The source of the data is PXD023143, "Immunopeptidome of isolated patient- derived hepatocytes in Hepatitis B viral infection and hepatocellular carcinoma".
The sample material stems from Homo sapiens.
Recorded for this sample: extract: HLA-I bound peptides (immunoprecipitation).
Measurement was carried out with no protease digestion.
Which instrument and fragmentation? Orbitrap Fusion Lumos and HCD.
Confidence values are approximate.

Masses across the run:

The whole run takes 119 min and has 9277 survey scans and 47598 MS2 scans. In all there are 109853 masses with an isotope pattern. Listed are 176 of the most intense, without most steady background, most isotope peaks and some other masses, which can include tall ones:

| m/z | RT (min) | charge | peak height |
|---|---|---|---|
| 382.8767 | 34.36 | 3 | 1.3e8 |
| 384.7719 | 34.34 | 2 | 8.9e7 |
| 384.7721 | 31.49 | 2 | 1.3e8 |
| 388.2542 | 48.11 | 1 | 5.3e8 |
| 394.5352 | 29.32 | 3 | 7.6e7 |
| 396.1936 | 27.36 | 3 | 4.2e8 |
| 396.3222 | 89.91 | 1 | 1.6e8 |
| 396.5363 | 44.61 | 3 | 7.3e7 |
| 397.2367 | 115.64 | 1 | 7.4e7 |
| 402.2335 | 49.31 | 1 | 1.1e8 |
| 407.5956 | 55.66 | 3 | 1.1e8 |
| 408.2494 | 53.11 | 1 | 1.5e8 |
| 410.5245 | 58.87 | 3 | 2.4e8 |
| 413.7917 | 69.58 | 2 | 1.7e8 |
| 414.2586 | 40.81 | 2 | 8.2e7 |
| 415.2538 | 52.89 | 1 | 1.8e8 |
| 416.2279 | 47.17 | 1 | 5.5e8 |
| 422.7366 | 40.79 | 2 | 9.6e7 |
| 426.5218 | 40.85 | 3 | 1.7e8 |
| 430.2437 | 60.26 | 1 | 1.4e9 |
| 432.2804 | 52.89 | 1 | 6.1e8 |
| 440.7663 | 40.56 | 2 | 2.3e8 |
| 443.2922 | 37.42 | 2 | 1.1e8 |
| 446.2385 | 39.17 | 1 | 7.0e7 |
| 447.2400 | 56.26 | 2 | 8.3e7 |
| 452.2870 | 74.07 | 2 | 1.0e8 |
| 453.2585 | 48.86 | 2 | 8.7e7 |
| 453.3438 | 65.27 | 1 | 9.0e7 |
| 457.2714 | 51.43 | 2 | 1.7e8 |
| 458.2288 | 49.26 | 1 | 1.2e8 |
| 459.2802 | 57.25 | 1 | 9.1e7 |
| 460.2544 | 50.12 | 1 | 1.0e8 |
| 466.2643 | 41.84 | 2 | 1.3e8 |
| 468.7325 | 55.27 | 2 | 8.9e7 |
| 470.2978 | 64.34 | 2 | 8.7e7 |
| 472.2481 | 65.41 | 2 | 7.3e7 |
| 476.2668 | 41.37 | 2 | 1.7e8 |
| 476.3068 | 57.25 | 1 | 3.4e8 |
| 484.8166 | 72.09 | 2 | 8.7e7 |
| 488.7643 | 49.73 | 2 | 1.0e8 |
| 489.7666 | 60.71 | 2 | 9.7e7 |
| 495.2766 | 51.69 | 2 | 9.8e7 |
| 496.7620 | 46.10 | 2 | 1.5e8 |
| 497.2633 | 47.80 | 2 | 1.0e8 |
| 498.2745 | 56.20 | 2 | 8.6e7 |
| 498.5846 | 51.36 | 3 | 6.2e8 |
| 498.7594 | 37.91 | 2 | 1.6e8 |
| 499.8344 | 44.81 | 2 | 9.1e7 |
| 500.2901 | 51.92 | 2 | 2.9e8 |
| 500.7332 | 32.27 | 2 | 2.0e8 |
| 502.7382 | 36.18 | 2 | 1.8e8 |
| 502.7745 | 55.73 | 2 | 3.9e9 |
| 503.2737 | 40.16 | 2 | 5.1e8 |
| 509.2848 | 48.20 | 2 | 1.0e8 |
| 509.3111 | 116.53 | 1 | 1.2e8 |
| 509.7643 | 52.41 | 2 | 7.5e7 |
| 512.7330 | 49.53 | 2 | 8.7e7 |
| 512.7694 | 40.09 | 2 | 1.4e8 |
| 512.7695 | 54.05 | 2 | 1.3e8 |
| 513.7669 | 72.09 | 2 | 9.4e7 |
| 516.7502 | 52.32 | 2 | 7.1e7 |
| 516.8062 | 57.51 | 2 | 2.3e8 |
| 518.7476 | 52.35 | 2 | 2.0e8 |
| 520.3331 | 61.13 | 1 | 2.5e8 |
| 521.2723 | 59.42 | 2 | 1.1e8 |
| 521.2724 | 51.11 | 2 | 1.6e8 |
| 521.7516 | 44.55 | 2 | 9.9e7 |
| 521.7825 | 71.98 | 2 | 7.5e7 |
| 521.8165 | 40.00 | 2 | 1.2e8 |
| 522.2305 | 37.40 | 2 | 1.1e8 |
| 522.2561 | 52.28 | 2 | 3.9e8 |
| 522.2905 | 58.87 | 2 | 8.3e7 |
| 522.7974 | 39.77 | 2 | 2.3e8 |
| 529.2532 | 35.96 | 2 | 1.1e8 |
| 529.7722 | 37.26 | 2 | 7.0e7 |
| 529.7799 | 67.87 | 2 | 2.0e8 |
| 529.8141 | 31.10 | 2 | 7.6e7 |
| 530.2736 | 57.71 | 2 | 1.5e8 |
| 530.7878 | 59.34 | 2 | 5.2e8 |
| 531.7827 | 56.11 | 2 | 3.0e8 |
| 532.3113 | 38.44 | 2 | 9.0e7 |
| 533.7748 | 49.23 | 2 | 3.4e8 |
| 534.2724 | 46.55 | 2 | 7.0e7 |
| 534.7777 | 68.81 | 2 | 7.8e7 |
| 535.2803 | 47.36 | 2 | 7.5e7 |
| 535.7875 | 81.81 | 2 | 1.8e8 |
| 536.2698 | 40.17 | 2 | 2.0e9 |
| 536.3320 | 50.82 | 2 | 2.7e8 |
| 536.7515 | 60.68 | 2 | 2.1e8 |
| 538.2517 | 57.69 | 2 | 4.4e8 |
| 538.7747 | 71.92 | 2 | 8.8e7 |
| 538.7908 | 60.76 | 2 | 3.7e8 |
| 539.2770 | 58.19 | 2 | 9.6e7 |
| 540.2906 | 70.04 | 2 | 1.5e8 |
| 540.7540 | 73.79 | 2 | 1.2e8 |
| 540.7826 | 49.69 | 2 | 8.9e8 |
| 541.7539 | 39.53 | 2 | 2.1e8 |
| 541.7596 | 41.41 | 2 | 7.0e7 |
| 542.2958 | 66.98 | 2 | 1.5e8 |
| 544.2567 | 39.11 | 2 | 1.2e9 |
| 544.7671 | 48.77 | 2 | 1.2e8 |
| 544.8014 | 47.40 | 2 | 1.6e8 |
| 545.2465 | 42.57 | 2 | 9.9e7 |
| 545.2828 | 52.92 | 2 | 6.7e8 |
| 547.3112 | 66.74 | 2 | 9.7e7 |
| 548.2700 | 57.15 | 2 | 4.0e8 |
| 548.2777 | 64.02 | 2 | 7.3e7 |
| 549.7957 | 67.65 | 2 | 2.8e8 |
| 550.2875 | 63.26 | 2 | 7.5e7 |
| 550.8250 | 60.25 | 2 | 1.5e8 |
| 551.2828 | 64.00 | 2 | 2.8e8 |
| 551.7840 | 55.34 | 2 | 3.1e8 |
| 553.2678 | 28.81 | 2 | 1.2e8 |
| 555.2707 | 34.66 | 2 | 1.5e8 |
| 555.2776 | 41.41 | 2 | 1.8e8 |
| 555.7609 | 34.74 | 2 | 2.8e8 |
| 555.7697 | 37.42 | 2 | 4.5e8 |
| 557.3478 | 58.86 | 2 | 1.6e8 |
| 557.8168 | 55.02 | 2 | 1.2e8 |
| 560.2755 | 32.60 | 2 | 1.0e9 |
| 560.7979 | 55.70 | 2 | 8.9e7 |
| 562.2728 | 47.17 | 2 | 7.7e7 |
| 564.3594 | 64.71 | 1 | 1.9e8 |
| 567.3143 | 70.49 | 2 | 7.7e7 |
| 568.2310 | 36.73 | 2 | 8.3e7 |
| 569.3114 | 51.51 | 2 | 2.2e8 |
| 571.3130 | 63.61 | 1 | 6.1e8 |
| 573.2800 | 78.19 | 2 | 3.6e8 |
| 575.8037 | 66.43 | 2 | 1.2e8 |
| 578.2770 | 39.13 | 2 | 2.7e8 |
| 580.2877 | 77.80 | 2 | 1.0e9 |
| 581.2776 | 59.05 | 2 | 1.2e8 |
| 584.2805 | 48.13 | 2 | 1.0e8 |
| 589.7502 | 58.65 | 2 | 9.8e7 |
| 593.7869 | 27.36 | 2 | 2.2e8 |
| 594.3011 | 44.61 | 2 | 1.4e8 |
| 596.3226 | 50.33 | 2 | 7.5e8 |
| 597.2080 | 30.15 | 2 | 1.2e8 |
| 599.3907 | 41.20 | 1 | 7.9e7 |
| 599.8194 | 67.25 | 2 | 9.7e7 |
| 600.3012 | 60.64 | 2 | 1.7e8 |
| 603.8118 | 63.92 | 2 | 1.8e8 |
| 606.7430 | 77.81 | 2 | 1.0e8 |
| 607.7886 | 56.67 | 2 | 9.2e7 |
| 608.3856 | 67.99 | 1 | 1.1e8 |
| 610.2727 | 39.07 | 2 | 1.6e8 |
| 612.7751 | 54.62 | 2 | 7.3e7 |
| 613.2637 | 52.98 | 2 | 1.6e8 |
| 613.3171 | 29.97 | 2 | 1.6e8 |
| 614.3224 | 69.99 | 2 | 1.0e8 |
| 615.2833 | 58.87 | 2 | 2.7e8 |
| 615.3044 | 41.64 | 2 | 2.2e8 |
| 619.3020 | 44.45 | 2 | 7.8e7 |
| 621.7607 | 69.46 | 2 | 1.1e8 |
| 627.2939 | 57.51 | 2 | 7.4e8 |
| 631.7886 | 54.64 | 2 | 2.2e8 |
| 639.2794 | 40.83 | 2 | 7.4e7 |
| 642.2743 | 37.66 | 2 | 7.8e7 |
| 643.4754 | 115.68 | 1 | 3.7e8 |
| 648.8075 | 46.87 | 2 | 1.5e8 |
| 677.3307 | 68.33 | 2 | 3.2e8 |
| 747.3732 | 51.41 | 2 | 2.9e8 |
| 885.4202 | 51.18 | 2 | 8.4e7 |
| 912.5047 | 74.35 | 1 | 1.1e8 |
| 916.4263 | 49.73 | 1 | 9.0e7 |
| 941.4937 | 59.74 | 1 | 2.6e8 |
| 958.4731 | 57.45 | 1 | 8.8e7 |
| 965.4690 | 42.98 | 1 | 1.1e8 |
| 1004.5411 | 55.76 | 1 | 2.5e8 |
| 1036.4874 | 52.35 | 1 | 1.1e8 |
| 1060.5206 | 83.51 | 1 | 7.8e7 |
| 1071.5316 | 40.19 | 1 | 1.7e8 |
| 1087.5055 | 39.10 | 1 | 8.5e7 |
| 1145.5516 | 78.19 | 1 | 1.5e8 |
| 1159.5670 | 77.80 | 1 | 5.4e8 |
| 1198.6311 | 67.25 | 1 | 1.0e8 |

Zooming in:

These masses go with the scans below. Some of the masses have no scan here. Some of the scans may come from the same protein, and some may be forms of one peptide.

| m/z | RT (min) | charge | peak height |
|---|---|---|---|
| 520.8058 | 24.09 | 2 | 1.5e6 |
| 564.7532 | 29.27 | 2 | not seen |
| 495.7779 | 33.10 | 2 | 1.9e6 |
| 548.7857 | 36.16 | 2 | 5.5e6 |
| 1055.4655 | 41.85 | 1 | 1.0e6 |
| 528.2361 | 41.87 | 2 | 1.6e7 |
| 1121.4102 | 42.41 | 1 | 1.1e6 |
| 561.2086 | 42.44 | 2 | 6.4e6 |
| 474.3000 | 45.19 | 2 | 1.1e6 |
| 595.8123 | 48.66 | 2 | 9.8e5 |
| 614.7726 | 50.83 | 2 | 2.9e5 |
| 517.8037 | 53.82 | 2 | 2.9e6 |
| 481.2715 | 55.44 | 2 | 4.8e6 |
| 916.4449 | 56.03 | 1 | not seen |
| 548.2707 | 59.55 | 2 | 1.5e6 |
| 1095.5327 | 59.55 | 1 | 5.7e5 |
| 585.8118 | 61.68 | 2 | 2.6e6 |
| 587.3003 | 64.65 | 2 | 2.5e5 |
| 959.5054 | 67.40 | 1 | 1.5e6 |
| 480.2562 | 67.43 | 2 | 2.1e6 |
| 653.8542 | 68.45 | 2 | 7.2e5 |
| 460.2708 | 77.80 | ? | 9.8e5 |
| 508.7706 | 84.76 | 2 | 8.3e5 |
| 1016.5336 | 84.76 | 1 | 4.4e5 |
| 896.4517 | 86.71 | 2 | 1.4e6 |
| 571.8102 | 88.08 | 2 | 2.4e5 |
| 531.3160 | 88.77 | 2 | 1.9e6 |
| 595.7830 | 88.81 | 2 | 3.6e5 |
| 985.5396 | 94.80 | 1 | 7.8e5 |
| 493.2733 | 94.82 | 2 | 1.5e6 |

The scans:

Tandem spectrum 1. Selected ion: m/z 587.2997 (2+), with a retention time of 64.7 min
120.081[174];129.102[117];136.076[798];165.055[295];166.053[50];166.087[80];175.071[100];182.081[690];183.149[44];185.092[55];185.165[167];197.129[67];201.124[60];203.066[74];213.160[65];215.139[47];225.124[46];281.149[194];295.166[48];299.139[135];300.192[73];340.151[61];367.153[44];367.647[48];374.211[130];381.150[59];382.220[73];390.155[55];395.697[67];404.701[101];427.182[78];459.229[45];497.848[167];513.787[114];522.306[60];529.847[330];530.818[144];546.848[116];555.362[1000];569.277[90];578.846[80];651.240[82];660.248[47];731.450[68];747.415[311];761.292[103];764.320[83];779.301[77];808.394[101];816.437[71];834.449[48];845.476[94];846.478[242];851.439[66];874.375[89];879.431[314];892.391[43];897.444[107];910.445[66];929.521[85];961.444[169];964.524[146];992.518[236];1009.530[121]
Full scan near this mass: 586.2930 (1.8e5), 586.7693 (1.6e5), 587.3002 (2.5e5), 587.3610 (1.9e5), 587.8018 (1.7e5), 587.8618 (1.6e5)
Proposed peptide: [Gln->pyro-Glu]-QLDSPQRALY
Confidence: 99%
Peak annotations:
m/z 182.081: y1
m/z 295.166: y2
m/z 522.306: y4
m/z 747.415: y6
m/z 374.211: y6++
m/z 834.449: y7
m/z 225.124: b2
m/z 340.151: b3
m/z 427.182: b4
m/z 808.394: b7
m/z 404.701: b7++
m/z 879.431: b8
m/z 992.518: b9
m/z 816.437: y7-H2O
m/z 395.697: b7-H2O++
m/z 197.129: a2
m/z 851.439: a8
m/z 964.524: a9
m/z 382.220: PQR internal
m/z 136.076: immonium Y

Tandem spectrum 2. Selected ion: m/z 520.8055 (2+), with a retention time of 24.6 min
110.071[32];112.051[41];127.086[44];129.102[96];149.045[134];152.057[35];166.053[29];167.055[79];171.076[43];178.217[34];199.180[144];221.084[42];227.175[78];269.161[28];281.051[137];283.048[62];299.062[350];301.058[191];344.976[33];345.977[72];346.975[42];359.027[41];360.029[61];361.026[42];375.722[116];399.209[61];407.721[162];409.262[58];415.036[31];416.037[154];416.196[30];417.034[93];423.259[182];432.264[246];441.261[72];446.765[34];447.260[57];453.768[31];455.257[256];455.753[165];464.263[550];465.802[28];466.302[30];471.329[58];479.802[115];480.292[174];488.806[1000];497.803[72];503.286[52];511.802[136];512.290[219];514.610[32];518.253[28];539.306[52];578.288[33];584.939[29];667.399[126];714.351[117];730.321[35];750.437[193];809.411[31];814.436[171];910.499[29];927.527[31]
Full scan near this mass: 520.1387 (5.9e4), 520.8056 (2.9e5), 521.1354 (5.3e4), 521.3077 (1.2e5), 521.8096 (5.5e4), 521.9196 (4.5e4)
Proposed peptide: ILM[Oxidation]KRNHL
Confidence: 99%
Peak annotations:
m/z 269.161: y2
m/z 539.306: y4
m/z 667.399: y5
m/z 814.436: y6
m/z 407.721: y6++
m/z 927.527: y7
m/z 464.263: y7++
m/z 227.175: b2
m/z 455.257: b7++
m/z 750.437: y6-CH4SO
m/z 375.722: y6-CH4SO++
m/z 399.209: y6-NH3++
m/z 910.499: y7-NH3
m/z 432.264: y7-CH4SO++
m/z 455.753: y7-NH3++
m/z 199.180: a2
m/z 488.806: p-CH4SO++
m/z 511.802: p-H2O++
m/z 512.290: p-NH3++
m/z 110.071: immonium H

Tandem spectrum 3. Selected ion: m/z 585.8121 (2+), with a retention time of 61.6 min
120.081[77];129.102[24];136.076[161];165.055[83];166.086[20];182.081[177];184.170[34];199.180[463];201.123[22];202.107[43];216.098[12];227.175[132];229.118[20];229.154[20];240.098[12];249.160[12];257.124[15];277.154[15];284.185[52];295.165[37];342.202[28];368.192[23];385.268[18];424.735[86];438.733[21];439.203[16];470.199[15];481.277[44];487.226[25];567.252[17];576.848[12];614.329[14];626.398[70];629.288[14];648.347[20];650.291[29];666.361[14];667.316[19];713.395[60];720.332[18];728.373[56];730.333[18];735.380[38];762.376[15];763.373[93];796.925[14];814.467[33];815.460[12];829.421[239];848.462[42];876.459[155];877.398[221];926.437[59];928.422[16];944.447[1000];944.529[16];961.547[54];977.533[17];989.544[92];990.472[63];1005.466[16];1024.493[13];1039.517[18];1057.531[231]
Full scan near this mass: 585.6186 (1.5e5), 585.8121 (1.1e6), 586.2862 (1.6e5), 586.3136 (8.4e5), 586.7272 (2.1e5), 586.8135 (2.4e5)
Proposed peptide: LLDTNRYLY
Confidence: 99%
Peak annotations:
m/z 182.081: y1
m/z 295.165: y2
m/z 614.329: y4
m/z 728.373: y5
m/z 829.421: y6
m/z 944.447: y7
m/z 1057.531: y8
m/z 227.175: b2
m/z 342.202: b3
m/z 713.395: b6
m/z 876.459: b7
m/z 438.733: b7++
m/z 989.544: b8
m/z 277.154: y2-H2O
m/z 926.437: y7-H2O
m/z 1039.517: y8-H2O
m/z 199.180: a2
m/z 848.462: a7
m/z 961.547: a8
m/z 201.123: LD-CO internal
m/z 216.098: TN internal
m/z 229.118: LD internal
m/z 487.226: DTNR internal
m/z 136.076: immonium Y

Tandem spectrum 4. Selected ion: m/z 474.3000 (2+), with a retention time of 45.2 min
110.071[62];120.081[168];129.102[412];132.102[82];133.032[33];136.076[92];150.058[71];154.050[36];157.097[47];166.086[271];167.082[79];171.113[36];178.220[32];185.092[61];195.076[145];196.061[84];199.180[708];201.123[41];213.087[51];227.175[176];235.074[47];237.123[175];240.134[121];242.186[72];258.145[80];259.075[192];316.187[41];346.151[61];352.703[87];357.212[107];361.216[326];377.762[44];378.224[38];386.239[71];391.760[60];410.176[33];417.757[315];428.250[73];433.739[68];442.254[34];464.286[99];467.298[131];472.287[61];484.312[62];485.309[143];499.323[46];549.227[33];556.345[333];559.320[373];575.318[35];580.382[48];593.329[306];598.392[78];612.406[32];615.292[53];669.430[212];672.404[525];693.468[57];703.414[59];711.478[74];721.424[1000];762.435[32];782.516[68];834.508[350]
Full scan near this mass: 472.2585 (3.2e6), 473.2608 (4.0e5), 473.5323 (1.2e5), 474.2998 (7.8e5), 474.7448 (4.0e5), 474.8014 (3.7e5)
Proposed peptide: ILKEKVAF
Confidence: 99%
Peak annotations:
m/z 166.086: y1
m/z 237.123: y2
m/z 464.286: y4
m/z 593.329: y5
m/z 721.424: y6
m/z 361.216: y6++
m/z 834.508: y7
m/z 417.757: y7++
m/z 227.175: b2
m/z 484.312: b4
m/z 612.406: b5
m/z 711.478: b6
m/z 782.516: b7
m/z 391.760: b7++
m/z 575.318: y5-H2O
m/z 703.414: y6-H2O
m/z 352.703: y6-NH3++
m/z 693.468: b6-H2O
m/z 199.180: a2
m/z 171.113: VA internal
m/z 240.134: KE-H2O internal
m/z 242.186: LK internal
m/z 258.145: KE internal
m/z 357.212: EKV internal
m/z 386.239: KEK internal
m/z 428.250: EKVA internal
m/z 485.309: KEKV internal
m/z 499.323: LKEK internal
m/z 120.081: immonium F

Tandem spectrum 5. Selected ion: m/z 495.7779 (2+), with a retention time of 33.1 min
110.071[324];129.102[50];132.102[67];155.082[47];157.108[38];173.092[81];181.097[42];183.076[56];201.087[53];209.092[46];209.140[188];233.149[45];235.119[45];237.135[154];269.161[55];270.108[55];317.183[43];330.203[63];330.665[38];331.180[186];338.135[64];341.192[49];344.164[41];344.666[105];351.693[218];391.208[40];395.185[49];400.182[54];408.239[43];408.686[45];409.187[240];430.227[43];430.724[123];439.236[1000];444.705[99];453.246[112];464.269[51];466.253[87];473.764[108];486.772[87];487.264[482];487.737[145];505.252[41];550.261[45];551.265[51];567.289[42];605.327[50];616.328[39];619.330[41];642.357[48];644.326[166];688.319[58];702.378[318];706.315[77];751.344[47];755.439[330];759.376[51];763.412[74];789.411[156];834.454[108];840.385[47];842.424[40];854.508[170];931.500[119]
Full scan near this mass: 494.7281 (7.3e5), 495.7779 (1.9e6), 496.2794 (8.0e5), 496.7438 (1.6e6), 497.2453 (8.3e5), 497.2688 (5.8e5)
Proposed peptide: RAYNRPTL
Confidence: 99%
Peak annotations:
m/z 132.102: y1
m/z 233.149: y2
m/z 330.203: y3
m/z 763.412: y6
m/z 834.454: y7
m/z 391.208: b3
m/z 505.252: b4
m/z 331.180: b5++
m/z 430.227: b7++
m/z 644.326: b5-NH3
m/z 842.424: b7-NH3
m/z 486.772: p-H2O++
m/z 487.264: p-NH3++

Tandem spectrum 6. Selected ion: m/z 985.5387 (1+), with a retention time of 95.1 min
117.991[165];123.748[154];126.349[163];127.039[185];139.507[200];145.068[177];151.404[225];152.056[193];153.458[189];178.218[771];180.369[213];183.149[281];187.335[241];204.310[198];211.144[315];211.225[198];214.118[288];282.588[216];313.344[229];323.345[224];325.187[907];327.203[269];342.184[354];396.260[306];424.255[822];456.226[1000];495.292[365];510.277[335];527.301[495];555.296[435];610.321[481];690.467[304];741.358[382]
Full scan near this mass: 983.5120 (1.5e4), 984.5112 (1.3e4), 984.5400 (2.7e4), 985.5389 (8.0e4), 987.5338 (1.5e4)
Proposed peptide: NIVPADMLL
Confidence: 90%
Next best: MPLNVADLI (5%)
More than one peptide fits the precursor and some of the fragments.
Peak annotations (first sequence):
m/z 327.203: b3
m/z 424.255: b4
m/z 495.292: b5
m/z 610.321: b6
m/z 741.358: b7
m/z 396.260: a4

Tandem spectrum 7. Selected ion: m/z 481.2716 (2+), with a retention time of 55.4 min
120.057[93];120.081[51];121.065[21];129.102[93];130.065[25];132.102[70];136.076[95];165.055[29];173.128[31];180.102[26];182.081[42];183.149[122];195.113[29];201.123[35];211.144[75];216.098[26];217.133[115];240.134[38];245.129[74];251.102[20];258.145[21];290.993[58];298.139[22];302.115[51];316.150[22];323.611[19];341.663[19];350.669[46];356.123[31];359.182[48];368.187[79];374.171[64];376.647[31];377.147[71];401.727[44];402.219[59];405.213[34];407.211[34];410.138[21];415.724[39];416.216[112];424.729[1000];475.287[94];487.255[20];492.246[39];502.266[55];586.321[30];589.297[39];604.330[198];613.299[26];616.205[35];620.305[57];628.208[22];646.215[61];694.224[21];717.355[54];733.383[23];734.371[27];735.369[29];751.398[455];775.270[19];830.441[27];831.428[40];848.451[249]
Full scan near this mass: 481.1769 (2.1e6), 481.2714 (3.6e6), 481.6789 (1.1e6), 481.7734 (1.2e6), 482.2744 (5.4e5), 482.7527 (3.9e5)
Proposed peptide: LPFEKSQL
Confidence: 99%
Peak annotations:
m/z 132.102: y1
m/z 475.287: y4
m/z 604.330: y5
m/z 751.398: y6
m/z 848.451: y7
m/z 424.729: y7++
m/z 211.144: b2
m/z 487.255: b4
m/z 830.441: b7
m/z 415.724: b7++
m/z 586.321: y5-H2O
m/z 733.383: y6-H2O
m/z 734.371: y6-NH3
m/z 831.428: y7-NH3
m/z 416.216: y7-NH3++
m/z 407.211: b7-NH3++
m/z 183.149: a2
m/z 216.098: SQ internal
m/z 217.133: PF-CO internal
m/z 240.134: EK-H2O internal
m/z 245.129: PF internal
m/z 258.145: EK internal
m/z 374.171: PFE internal
m/z 405.213: FEK internal
m/z 492.246: FEKS internal
m/z 502.266: PFEK internal
m/z 589.297: PFEKS internal
m/z 717.355: PFEKSQ internal
m/z 120.081: immonium F

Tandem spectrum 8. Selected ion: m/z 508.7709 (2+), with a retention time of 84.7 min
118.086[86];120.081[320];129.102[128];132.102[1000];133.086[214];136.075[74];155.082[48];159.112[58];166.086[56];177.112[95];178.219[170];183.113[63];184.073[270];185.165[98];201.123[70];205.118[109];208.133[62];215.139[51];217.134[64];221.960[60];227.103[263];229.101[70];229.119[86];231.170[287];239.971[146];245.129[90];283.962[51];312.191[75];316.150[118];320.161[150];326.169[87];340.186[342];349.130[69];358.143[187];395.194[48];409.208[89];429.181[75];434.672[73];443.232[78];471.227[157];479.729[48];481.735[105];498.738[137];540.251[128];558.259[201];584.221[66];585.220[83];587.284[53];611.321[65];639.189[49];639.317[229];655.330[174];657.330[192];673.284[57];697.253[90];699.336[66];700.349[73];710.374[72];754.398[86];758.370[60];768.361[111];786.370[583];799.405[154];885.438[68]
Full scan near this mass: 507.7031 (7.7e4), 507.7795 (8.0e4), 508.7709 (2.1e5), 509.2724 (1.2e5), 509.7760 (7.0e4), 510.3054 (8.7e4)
Proposed peptide: MPEISVEVL
Confidence: 95%
Peak annotations:
m/z 132.102: y1
m/z 231.170: y2
m/z 229.101: b2
m/z 358.143: b3
m/z 471.227: b4
m/z 558.259: b5
m/z 657.330: b6
m/z 786.370: b7
m/z 885.438: b8
m/z 540.251: b5-H2O
m/z 639.317: b6-H2O
m/z 768.361: b7-H2O
m/z 443.232: a4
m/z 758.370: a7
m/z 316.150: SVE internal
m/z 340.186: PEI internal
m/z 655.330: PEISVE internal

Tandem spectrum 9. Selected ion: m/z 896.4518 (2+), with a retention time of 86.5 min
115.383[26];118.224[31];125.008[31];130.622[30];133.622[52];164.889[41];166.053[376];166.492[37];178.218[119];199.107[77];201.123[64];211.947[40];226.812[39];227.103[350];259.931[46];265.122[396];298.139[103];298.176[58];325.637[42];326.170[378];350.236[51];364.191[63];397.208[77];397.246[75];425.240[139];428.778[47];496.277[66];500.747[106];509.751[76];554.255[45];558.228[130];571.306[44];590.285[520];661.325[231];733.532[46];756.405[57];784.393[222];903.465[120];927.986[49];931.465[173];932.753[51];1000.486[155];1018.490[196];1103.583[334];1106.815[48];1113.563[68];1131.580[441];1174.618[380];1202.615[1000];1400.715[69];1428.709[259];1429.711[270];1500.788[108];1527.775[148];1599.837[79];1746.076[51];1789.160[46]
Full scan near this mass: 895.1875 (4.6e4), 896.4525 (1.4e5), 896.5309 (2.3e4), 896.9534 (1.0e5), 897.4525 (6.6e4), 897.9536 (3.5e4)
Proposed peptide: RGNDDLLFSIAPEVVM[Oxidation]
Confidence: 99%
Peak annotations:
m/z 166.053: y1
m/z 265.122: y2
m/z 364.191: y3
m/z 590.285: y5
m/z 661.325: y6
m/z 558.228: b5
m/z 784.393: b7
m/z 931.465: b8
m/z 1018.490: b9
m/z 509.751: b9++
m/z 1131.580: b10
m/z 1202.615: b11
m/z 1428.709: b13
m/z 1527.775: b14
m/z 201.123: y2-CH4SO
m/z 1103.583: y10-H2O
m/z 1000.486: b9-H2O
m/z 500.747: b9-H2O++
m/z 1113.563: b10-H2O
m/z 756.405: a7
m/z 903.465: a8
m/z 1174.618: a11
m/z 1400.715: a13
m/z 199.107: PE-CO internal
m/z 227.103: PE internal
m/z 298.139: APE internal
m/z 326.170: PEV internal
m/z 397.208: APEV internal
m/z 425.240: PEVV internal
m/z 1429.711: b13 M+1

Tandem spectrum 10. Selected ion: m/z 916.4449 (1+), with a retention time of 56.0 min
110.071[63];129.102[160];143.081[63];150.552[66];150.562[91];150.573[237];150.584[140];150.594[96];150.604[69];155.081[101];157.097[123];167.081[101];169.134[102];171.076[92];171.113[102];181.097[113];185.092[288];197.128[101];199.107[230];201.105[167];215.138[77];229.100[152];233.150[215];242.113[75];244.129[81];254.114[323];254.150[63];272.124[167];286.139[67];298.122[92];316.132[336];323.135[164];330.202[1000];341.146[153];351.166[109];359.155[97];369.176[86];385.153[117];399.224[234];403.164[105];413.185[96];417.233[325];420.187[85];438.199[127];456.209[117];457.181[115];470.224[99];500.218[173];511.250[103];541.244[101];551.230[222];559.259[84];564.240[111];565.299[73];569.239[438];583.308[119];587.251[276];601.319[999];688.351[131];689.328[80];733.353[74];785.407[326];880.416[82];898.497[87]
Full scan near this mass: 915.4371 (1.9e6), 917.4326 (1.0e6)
Proposed peptide: MPSPSSPTL
Confidence: 99%
Peak annotations:
m/z 233.150: y2
m/z 330.202: y3
m/z 417.233: y4
m/z 601.319: y6
m/z 688.351: y7
m/z 785.407: y8
m/z 229.100: b2
m/z 316.132: b3
m/z 413.185: b4
m/z 500.218: b5
m/z 587.251: b6
m/z 215.138: y2-H2O
m/z 399.224: y4-H2O
m/z 583.308: y6-H2O
m/z 569.239: b6-H2O
m/z 201.105: a2
m/z 157.097: PS-CO internal
m/z 167.081: PS-H2O internal
m/z 171.113: PT-CO internal
m/z 181.097: PT-H2O internal
m/z 185.092: PS internal
m/z 199.107: PT internal
m/z 254.114: SPS-H2O internal
m/z 272.124: SPS internal
m/z 286.139: SPT internal
m/z 359.155: SPSS internal
m/z 369.176: PSPS internal
m/z 456.209: PSPSS internal
m/z 470.224: PSSPT internal

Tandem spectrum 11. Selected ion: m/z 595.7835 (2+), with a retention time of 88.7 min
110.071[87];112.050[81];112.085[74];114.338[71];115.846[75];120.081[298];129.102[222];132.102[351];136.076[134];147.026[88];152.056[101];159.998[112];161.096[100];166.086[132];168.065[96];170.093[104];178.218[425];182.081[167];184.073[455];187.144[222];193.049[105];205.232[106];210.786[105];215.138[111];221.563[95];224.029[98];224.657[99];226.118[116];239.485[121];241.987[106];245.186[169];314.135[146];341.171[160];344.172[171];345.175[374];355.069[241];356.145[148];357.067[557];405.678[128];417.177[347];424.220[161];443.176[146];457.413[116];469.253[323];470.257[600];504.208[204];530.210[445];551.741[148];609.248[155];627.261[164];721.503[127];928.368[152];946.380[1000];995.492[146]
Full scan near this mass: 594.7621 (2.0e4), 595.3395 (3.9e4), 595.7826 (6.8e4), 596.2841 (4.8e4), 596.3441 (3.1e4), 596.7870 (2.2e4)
Proposed peptide: SPEESPFGDLL
Confidence: 99%
Peak annotations:
m/z 132.102: y1
m/z 245.186: y2
m/z 314.135: b3
m/z 443.176: b4
m/z 530.210: b5
m/z 627.261: b6
m/z 946.380: b9
m/z 609.248: b6-H2O
m/z 928.368: b9-H2O
m/z 356.145: PEE internal
m/z 417.177: PFGD internal
m/z 120.081: immonium F

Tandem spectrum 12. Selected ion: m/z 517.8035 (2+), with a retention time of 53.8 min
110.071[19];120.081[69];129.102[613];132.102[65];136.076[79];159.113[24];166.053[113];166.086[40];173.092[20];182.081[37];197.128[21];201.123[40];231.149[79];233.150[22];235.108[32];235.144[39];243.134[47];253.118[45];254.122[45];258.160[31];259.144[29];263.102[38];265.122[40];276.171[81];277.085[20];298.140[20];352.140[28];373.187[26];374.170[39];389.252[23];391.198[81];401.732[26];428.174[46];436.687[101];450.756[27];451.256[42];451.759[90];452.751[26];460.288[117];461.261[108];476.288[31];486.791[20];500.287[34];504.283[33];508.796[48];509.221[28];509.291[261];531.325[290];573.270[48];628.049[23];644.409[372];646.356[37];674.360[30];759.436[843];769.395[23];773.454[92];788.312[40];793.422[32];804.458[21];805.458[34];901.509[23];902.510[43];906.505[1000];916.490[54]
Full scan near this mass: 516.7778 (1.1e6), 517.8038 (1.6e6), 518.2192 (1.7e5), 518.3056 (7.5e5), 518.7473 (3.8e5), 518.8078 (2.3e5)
Proposed peptide: KFDLAARTL
Confidence: 99%
Peak annotations:
m/z 132.102: y1
m/z 233.150: y2
m/z 389.252: y3
m/z 460.288: y4
m/z 531.325: y5
m/z 644.409: y6
m/z 759.436: y7
m/z 906.505: y8
m/z 276.171: b2
m/z 391.198: b3
m/z 504.283: b4
m/z 646.356: b6
m/z 401.732: b7++
m/z 258.160: b2-H2O
m/z 259.144: b2-NH3
m/z 373.187: b3-H2O
m/z 374.170: b3-NH3
m/z 476.288: a4
m/z 508.796: p-H2O++
m/z 509.291: p-NH3++
m/z 235.108: FD-CO internal
m/z 263.102: FD internal
m/z 120.081: immonium F

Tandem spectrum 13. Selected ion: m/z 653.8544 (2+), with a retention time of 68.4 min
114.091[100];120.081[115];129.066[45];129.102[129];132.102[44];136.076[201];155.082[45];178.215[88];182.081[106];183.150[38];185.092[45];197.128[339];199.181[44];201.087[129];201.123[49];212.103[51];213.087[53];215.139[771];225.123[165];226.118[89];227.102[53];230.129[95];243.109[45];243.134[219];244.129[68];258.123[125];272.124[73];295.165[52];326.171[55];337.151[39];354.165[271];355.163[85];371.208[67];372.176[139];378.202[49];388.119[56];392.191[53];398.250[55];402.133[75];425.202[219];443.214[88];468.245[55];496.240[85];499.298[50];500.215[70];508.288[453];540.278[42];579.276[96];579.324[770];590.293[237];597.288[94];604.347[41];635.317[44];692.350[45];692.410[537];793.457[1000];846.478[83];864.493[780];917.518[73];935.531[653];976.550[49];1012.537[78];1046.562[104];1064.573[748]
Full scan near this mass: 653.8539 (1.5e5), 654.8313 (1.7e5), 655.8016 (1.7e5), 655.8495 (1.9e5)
Proposed peptide: EIEAATLAGRLY
Confidence: 99%
Peak annotations:
m/z 182.081: y1
m/z 295.165: y2
m/z 508.288: y4
m/z 579.324: y5
m/z 692.410: y6
m/z 793.457: y7
m/z 864.493: y8
m/z 935.531: y9
m/z 1064.573: y10
m/z 243.134: b2
m/z 372.176: b3
m/z 443.214: b4
m/z 1012.537: b10
m/z 846.478: y8-H2O
m/z 917.518: y9-H2O
m/z 1046.562: y10-H2O
m/z 225.123: b2-H2O
m/z 354.165: b3-H2O
m/z 425.202: b4-H2O
m/z 496.240: b5-H2O
m/z 597.288: b6-H2O
m/z 215.139: a2
m/z 129.066: AG internal
m/z 201.087: EA internal
m/z 226.118: AAT-H2O internal
m/z 244.129: AAT internal
m/z 272.124: EAA internal
m/z 398.250: LAGR internal
m/z 136.076: immonium Y

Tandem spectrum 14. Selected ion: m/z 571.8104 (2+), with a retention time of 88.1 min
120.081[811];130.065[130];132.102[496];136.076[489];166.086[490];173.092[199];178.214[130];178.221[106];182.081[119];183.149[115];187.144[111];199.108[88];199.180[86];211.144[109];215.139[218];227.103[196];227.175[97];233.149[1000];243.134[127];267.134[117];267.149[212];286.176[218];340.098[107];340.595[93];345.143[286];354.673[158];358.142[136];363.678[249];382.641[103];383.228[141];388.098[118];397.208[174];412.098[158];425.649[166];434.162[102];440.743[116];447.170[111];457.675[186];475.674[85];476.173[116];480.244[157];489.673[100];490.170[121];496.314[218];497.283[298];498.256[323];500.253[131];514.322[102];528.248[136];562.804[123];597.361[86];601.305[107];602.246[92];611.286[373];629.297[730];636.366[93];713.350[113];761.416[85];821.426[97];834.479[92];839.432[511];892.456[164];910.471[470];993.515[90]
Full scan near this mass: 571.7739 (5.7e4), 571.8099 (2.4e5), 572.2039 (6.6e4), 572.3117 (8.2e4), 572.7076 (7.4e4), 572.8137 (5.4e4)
Proposed peptide: MPEGLTPLATL
Confidence: 95%
Peak annotations:
m/z 132.102: y1
m/z 233.149: y2
m/z 514.322: y5
m/z 358.142: b3
m/z 528.248: b5
m/z 629.297: b6
m/z 839.432: b8
m/z 910.471: b9
m/z 215.139: y2-H2O
m/z 286.176: y3-H2O
m/z 496.314: y5-H2O
m/z 597.361: y6-H2O
m/z 611.286: b6-H2O
m/z 821.426: b8-H2O
m/z 892.456: b9-H2O
m/z 993.515: b10-H2O
m/z 500.253: a5
m/z 601.305: a6
m/z 562.804: p-H2O++
m/z 383.228: TPLA internal
m/z 397.208: PEGL internal
m/z 498.256: PEGLT internal

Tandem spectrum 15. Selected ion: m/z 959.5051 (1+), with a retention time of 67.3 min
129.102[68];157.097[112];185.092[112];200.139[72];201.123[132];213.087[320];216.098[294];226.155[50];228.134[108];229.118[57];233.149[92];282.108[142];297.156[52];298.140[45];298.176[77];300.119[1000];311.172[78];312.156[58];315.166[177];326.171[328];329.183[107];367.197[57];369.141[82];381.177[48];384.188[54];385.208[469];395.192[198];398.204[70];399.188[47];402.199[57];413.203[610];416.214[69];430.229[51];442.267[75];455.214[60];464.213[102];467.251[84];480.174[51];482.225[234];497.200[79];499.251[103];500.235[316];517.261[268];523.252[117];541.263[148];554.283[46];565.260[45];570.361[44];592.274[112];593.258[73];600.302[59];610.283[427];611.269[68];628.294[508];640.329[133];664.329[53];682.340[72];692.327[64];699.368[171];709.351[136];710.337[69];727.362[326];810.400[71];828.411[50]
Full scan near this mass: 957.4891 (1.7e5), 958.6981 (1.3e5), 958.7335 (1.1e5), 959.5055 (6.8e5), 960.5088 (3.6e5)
Proposed peptide: SPDLSQVTL
Confidence: 99%
Peak annotations:
m/z 233.149: y2
m/z 185.092: b2
m/z 300.119: b3
m/z 413.203: b4
m/z 500.235: b5
m/z 628.294: b6
m/z 727.362: b7
m/z 828.411: b8
m/z 442.267: y4-H2O
m/z 395.192: b4-H2O
m/z 482.225: b5-H2O
m/z 610.283: b6-H2O
m/z 611.269: b6-NH3
m/z 709.351: b7-H2O
m/z 710.337: b7-NH3
m/z 810.400: b8-H2O
m/z 157.097: a2
m/z 385.208: a4
m/z 600.302: a6
m/z 699.368: a7
m/z 200.139: QV-CO internal
m/z 201.123: LS internal
m/z 213.087: PD internal
m/z 216.098: SQ internal
m/z 228.134: QV internal
m/z 229.118: DL internal
m/z 297.156: SQV-H2O internal
m/z 311.172: LSQ-H2O internal
m/z 315.166: SQV internal
m/z 326.171: PDL internal
m/z 329.183: LSQ internal
m/z 416.214: SQVT internal
m/z 541.263: PDLSQ internal
m/z 640.329: PDLSQV internal

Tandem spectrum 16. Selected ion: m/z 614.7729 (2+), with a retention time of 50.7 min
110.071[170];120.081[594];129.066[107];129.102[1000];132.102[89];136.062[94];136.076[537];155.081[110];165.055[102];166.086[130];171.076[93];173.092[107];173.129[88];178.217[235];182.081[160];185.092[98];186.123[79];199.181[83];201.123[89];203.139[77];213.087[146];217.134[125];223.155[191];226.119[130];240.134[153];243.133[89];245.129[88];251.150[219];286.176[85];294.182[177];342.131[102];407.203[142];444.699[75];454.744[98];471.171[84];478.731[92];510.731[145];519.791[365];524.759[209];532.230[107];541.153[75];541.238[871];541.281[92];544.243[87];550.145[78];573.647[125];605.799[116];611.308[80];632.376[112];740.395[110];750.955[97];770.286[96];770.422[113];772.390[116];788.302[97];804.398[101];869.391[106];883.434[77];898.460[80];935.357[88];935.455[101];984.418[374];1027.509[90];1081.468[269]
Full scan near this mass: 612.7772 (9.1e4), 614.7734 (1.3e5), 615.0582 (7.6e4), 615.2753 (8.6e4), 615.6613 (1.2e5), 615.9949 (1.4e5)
Proposed peptide: FPDEETSEKF
Confidence: 99%
Peak annotations:
m/z 166.086: y1
m/z 294.182: y2
m/z 611.308: y5
m/z 869.391: y7
m/z 984.418: y8
m/z 1081.468: y9
m/z 541.238: y9++
m/z 245.129: b2
m/z 935.357: b8
m/z 532.230: b9++
m/z 788.302: b7-H2O
m/z 217.134: a2
m/z 342.131: PDE internal
m/z 471.171: PDEE internal
m/z 120.081: immonium F

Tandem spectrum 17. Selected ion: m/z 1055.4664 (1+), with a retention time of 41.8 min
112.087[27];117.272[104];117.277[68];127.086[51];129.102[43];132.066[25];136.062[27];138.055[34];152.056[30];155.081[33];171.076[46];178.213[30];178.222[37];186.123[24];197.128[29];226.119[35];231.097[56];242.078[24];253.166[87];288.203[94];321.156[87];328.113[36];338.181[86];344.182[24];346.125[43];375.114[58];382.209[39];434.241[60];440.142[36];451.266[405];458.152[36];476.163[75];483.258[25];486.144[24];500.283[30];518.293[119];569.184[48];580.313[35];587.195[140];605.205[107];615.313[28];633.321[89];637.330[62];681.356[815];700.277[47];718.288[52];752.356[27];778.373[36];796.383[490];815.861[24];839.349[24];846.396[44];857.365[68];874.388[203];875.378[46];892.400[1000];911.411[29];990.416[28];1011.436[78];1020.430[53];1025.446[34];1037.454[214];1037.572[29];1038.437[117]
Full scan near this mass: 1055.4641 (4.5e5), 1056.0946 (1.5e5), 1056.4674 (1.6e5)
Proposed peptide: GSDDTELRY
Confidence: 99%
Peak annotations:
m/z 338.181: y2
m/z 451.266: y3
m/z 580.313: y4
m/z 681.356: y5
m/z 796.383: y6
m/z 911.411: y7
m/z 375.114: b4
m/z 476.163: b5
m/z 605.205: b6
m/z 718.288: b7
m/z 874.388: b8
m/z 778.373: y6-H2O
m/z 458.152: b5-H2O
m/z 587.195: b6-H2O
m/z 700.277: b7-H2O
m/z 857.365: b8-NH3
m/z 846.396: a8
m/z 1037.454: p-H2O
m/z 1038.437: p-NH3
m/z 231.097: TE internal
m/z 328.113: DTE-H2O internal
m/z 344.182: TEL internal
m/z 346.125: DTE internal
m/z 500.283: TELR internal
m/z 112.087: immonium R-NH3

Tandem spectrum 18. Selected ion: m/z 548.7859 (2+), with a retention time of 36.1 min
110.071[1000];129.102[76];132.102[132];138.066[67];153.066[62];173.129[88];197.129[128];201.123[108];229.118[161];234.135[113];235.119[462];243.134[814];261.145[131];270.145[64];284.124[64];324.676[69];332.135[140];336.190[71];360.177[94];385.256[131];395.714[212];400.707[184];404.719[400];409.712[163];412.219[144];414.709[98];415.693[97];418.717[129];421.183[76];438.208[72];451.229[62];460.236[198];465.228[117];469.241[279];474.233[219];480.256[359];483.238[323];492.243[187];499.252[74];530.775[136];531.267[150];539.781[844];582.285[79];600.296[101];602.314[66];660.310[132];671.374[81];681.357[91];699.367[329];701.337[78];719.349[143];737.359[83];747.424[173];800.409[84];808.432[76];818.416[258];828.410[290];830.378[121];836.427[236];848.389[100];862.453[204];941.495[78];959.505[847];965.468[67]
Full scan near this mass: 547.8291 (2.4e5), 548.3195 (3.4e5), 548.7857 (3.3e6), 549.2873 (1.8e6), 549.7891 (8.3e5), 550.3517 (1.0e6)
Proposed peptide: HPDAKSTVEL
Confidence: 99%
Peak annotations:
m/z 132.102: y1
m/z 261.145: y2
m/z 747.424: y7
m/z 862.453: y8
m/z 959.505: y9
m/z 480.256: y9++
m/z 235.119: b2
m/z 421.183: b4
m/z 737.359: b7
m/z 836.427: b8
m/z 418.717: b8++
m/z 965.468: b9
m/z 483.238: b9++
m/z 243.134: y2-H2O
m/z 941.495: y9-H2O
m/z 332.135: b3-H2O
m/z 531.267: b5-H2O
m/z 719.349: b7-H2O
m/z 360.177: b7-H2O++
m/z 818.416: b8-H2O
m/z 409.712: b8-H2O++
m/z 474.233: b9-H2O++
m/z 808.432: a8
m/z 539.781: p-H2O++
m/z 173.129: TV-CO internal
m/z 201.123: TV internal
m/z 229.118: VE internal
m/z 284.124: PDA internal
m/z 412.219: PDAK internal
m/z 499.252: PDAKS internal
m/z 600.296: PDAKST internal
m/z 110.071: immonium H

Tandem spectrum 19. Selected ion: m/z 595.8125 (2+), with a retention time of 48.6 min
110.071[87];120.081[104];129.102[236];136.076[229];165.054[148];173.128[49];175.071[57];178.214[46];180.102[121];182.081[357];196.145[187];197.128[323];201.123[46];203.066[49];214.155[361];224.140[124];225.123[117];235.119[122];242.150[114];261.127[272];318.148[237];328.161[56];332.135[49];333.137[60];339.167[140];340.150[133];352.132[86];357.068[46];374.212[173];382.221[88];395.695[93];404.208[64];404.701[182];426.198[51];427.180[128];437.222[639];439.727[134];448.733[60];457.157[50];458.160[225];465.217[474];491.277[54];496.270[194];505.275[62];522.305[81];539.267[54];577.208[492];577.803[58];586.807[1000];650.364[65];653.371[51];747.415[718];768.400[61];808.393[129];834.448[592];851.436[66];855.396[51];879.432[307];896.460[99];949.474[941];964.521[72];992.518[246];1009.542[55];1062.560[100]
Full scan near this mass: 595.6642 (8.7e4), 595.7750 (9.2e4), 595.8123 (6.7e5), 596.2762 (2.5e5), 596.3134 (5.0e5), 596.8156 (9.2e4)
Against scan 1, the neutral mass is about 17.03 Da heavier. Shared peaks include that scan's y1, y4, y6, y6++ and y7. Shifted by that mass: scan 1's b2 to 242.150, b8 to 896.460, b9 to 1009.542.
Proposed peptide: QLDSPQRALY
Confidence: 99%
Peak annotations:
m/z 182.081: y1
m/z 522.305: y4
m/z 650.364: y5
m/z 747.415: y6
m/z 374.212: y6++
m/z 834.448: y7
m/z 949.474: y8
m/z 1062.560: y9
m/z 242.150: b2
m/z 896.460: b8
m/z 448.733: b8++
m/z 1009.542: b9
m/z 505.275: b9++
m/z 224.140: b2-H2O
m/z 225.123: b2-NH3
m/z 339.167: b3-H2O
m/z 340.150: b3-NH3
m/z 426.198: b4-H2O
m/z 427.180: b4-NH3
m/z 808.393: b7-NH3
m/z 404.208: b7-H2O++
m/z 404.701: b7-NH3++
m/z 879.432: b8-NH3
m/z 439.727: b8-H2O++
m/z 992.518: b9-NH3
m/z 496.270: b9-H2O++
m/z 214.155: a2
m/z 586.807: p-H2O++
m/z 175.071: DS-CO internal
m/z 203.066: DS internal
m/z 382.221: PQR internal
m/z 136.076: immonium Y

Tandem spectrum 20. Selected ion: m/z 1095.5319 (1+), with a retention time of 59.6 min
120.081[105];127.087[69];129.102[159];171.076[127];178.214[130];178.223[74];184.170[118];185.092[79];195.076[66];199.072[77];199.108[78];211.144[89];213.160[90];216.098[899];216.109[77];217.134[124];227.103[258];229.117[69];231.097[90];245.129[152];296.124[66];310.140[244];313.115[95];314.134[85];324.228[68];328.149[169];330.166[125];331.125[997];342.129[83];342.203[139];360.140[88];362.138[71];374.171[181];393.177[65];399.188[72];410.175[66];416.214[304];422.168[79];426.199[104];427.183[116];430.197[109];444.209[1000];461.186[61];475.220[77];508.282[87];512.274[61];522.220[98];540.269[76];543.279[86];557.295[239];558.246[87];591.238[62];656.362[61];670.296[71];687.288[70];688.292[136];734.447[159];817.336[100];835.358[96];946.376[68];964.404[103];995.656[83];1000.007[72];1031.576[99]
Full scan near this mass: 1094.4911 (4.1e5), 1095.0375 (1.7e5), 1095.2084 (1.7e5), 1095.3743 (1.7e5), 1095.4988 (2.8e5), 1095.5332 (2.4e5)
Proposed peptide: NTDIIVGSNY
Confidence: 99%
Peak annotations:
m/z 296.124: y2
m/z 216.098: b2
m/z 331.125: b3
m/z 444.209: b4
m/z 557.295: b5
m/z 656.362: b6
m/z 422.168: y4-H2O
m/z 522.220: y5-NH3
m/z 540.269: b5-NH3
m/z 416.214: a4
m/z 330.166: TDI internal
m/z 342.203: DII internal

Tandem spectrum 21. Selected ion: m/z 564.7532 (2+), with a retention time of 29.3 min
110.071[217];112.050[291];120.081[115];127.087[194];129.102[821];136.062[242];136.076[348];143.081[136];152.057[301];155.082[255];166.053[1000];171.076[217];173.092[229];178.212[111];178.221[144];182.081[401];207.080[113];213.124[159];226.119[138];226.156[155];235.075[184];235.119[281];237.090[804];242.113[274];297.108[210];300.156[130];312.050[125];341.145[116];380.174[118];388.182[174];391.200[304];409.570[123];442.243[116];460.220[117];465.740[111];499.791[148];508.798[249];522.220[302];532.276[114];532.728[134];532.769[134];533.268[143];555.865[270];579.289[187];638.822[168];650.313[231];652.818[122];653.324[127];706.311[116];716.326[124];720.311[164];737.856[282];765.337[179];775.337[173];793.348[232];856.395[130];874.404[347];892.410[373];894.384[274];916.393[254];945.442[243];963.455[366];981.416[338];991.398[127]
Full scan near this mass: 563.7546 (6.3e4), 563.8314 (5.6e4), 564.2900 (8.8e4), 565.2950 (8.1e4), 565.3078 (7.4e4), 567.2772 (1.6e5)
Proposed peptide: HPQEVDSVAM[Oxidation]
Confidence: 90%
Peak annotations:
m/z 166.053: y1
m/z 237.090: y2
m/z 894.384: y8
m/z 235.119: b2
m/z 706.311: b6
m/z 793.348: b7
m/z 892.410: b8
m/z 963.455: b9
m/z 173.092: y2-CH4SO
m/z 775.337: b7-H2O
m/z 874.404: b8-H2O
m/z 945.442: b9-H2O
m/z 110.071: immonium H

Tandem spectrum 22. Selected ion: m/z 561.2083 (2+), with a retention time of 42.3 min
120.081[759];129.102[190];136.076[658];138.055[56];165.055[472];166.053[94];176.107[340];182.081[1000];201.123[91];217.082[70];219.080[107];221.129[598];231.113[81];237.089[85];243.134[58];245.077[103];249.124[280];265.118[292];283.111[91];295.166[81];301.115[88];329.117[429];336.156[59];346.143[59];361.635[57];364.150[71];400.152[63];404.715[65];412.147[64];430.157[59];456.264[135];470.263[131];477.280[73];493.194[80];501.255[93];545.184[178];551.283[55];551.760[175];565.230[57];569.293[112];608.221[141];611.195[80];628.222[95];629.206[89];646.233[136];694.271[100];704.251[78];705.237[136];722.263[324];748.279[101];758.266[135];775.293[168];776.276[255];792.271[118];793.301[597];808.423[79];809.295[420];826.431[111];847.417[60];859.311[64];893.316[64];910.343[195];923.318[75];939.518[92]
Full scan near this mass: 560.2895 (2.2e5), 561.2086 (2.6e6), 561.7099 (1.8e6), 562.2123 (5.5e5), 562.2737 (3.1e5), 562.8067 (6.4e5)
Proposed peptide: FTDEDNAM[Oxidation]Y
Confidence: 99%
Peak annotations:
m/z 182.081: y1
m/z 329.117: y2
m/z 400.152: y3
m/z 758.266: y6
m/z 249.124: b2
m/z 364.150: b3
m/z 493.194: b4
m/z 608.221: b5
m/z 722.263: b6
m/z 793.301: b7
m/z 265.118: y2-CH4SO
m/z 809.295: y7-CH4SO
m/z 910.343: y8-CH4SO
m/z 231.113: b2-H2O
m/z 346.143: b3-H2O
m/z 704.251: b6-H2O
m/z 705.237: b6-NH3
m/z 775.293: b7-H2O
m/z 776.276: b7-NH3
m/z 923.318: b8-NH3
m/z 221.129: a2
m/z 336.156: a3
m/z 694.271: a6
m/z 217.082: TD internal
m/z 219.080: AM[Oxidation] internal
m/z 245.077: DE internal
m/z 301.115: DNA internal
m/z 430.157: EDNA internal
m/z 120.081: immonium F
m/z 136.076: immonium Y

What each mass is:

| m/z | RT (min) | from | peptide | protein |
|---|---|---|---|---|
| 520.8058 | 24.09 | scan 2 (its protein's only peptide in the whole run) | ILM[Oxidation]KRNHL | GRAP (or a close relative) (rests on one peptide) |
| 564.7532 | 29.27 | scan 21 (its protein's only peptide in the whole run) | HPQEVDSVAM[Oxidation] | CLEC4F (rests on one peptide) |
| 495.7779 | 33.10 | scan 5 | RAYNRPTL | F5 |
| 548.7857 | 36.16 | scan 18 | HPDAKSTVEL | PON1 |
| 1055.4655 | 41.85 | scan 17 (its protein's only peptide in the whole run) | GSDDTELRY | CUX1 (rests on one peptide) |
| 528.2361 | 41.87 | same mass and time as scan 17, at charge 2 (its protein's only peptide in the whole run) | GSDDTELRY | CUX1 (rests on one peptide) |
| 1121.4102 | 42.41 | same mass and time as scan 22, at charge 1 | FTDEDNAM[Oxidation]Y | PON1 |
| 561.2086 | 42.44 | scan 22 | FTDEDNAM[Oxidation]Y | PON1 |
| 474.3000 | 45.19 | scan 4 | ILKEKVAF | KALRN |
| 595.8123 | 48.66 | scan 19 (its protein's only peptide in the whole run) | QLDSPQRALY | ZNF74 (rests on one peptide) |
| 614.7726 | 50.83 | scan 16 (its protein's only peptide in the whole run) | FPDEETSEKF | NAIP (rests on one peptide) |
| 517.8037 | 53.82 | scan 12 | KFDLAARTL | HERC1 |
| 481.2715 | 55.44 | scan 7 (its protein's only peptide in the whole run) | LPFEKSQL | WWP2 (rests on one peptide) |
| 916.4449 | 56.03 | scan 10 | MPSPSSPTL | F5 |
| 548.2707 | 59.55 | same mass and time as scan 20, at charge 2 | NTDIIVGSNY | F5 |
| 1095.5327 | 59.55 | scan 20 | NTDIIVGSNY | F5 |
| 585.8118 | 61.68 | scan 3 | LLDTNRYLY | GID8 |
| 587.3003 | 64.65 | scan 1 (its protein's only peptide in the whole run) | [Gln->pyro-Glu]-QLDSPQRALY | ZNF74 (rests on one peptide) |
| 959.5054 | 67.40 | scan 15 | SPDLSQVTL | F5 |
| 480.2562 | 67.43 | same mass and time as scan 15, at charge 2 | SPDLSQVTL | F5 |
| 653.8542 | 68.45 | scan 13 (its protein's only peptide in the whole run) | EIEAATLAGRLY | SMTN (rests on one peptide) |
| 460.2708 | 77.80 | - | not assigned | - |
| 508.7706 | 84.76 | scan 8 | MPEISVEVL | HERC1 |
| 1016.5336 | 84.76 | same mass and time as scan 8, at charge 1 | MPEISVEVL | HERC1 |
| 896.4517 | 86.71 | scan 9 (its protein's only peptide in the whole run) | RGNDDLLFSIAPEVVM[Oxidation] | HTRA3 (rests on one peptide) |
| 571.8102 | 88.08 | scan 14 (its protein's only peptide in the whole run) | MPEGLTPLATL | RHPN2P1 (or a close relative) (rests on one peptide) |
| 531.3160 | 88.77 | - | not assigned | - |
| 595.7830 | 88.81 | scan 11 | SPEESPFGDLL | GID8 |
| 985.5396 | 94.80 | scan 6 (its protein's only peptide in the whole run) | NIVPADMLL | ATP8B3 (rests on one peptide) |
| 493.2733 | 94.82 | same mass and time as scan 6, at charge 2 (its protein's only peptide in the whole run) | NIVPADMLL | ATP8B3 (rests on one peptide) |

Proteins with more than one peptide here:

- Scans 3 and 11: 2 peptides of Glucose-induced degradation protein 8 homolog (GID8, Q9NWU2). These scans cover residues 93-101 and 154-164 of its 228 residues.
- Scans 5, 10, 15 and 20: 4 peptides of Coagulation factor V (F5, P12259). These scans cover residues 768-777, 1187-1195, 1490-1498 and 2047-2054 of its 2224 residues.
- Scans 8 and 12: 2 peptides of Probable E3 ubiquitin-protein ligase HERC1 (HERC1, Q15751). These scans cover residues 2881-2889 and 4730-4738 of its 4861 residues.
- Scans 18 and 22: 2 peptides of Serum paraoxonase/arylesterase 1 (PON1, P27169). These scans cover residues 120-128 and 134-143 of its 355 residues.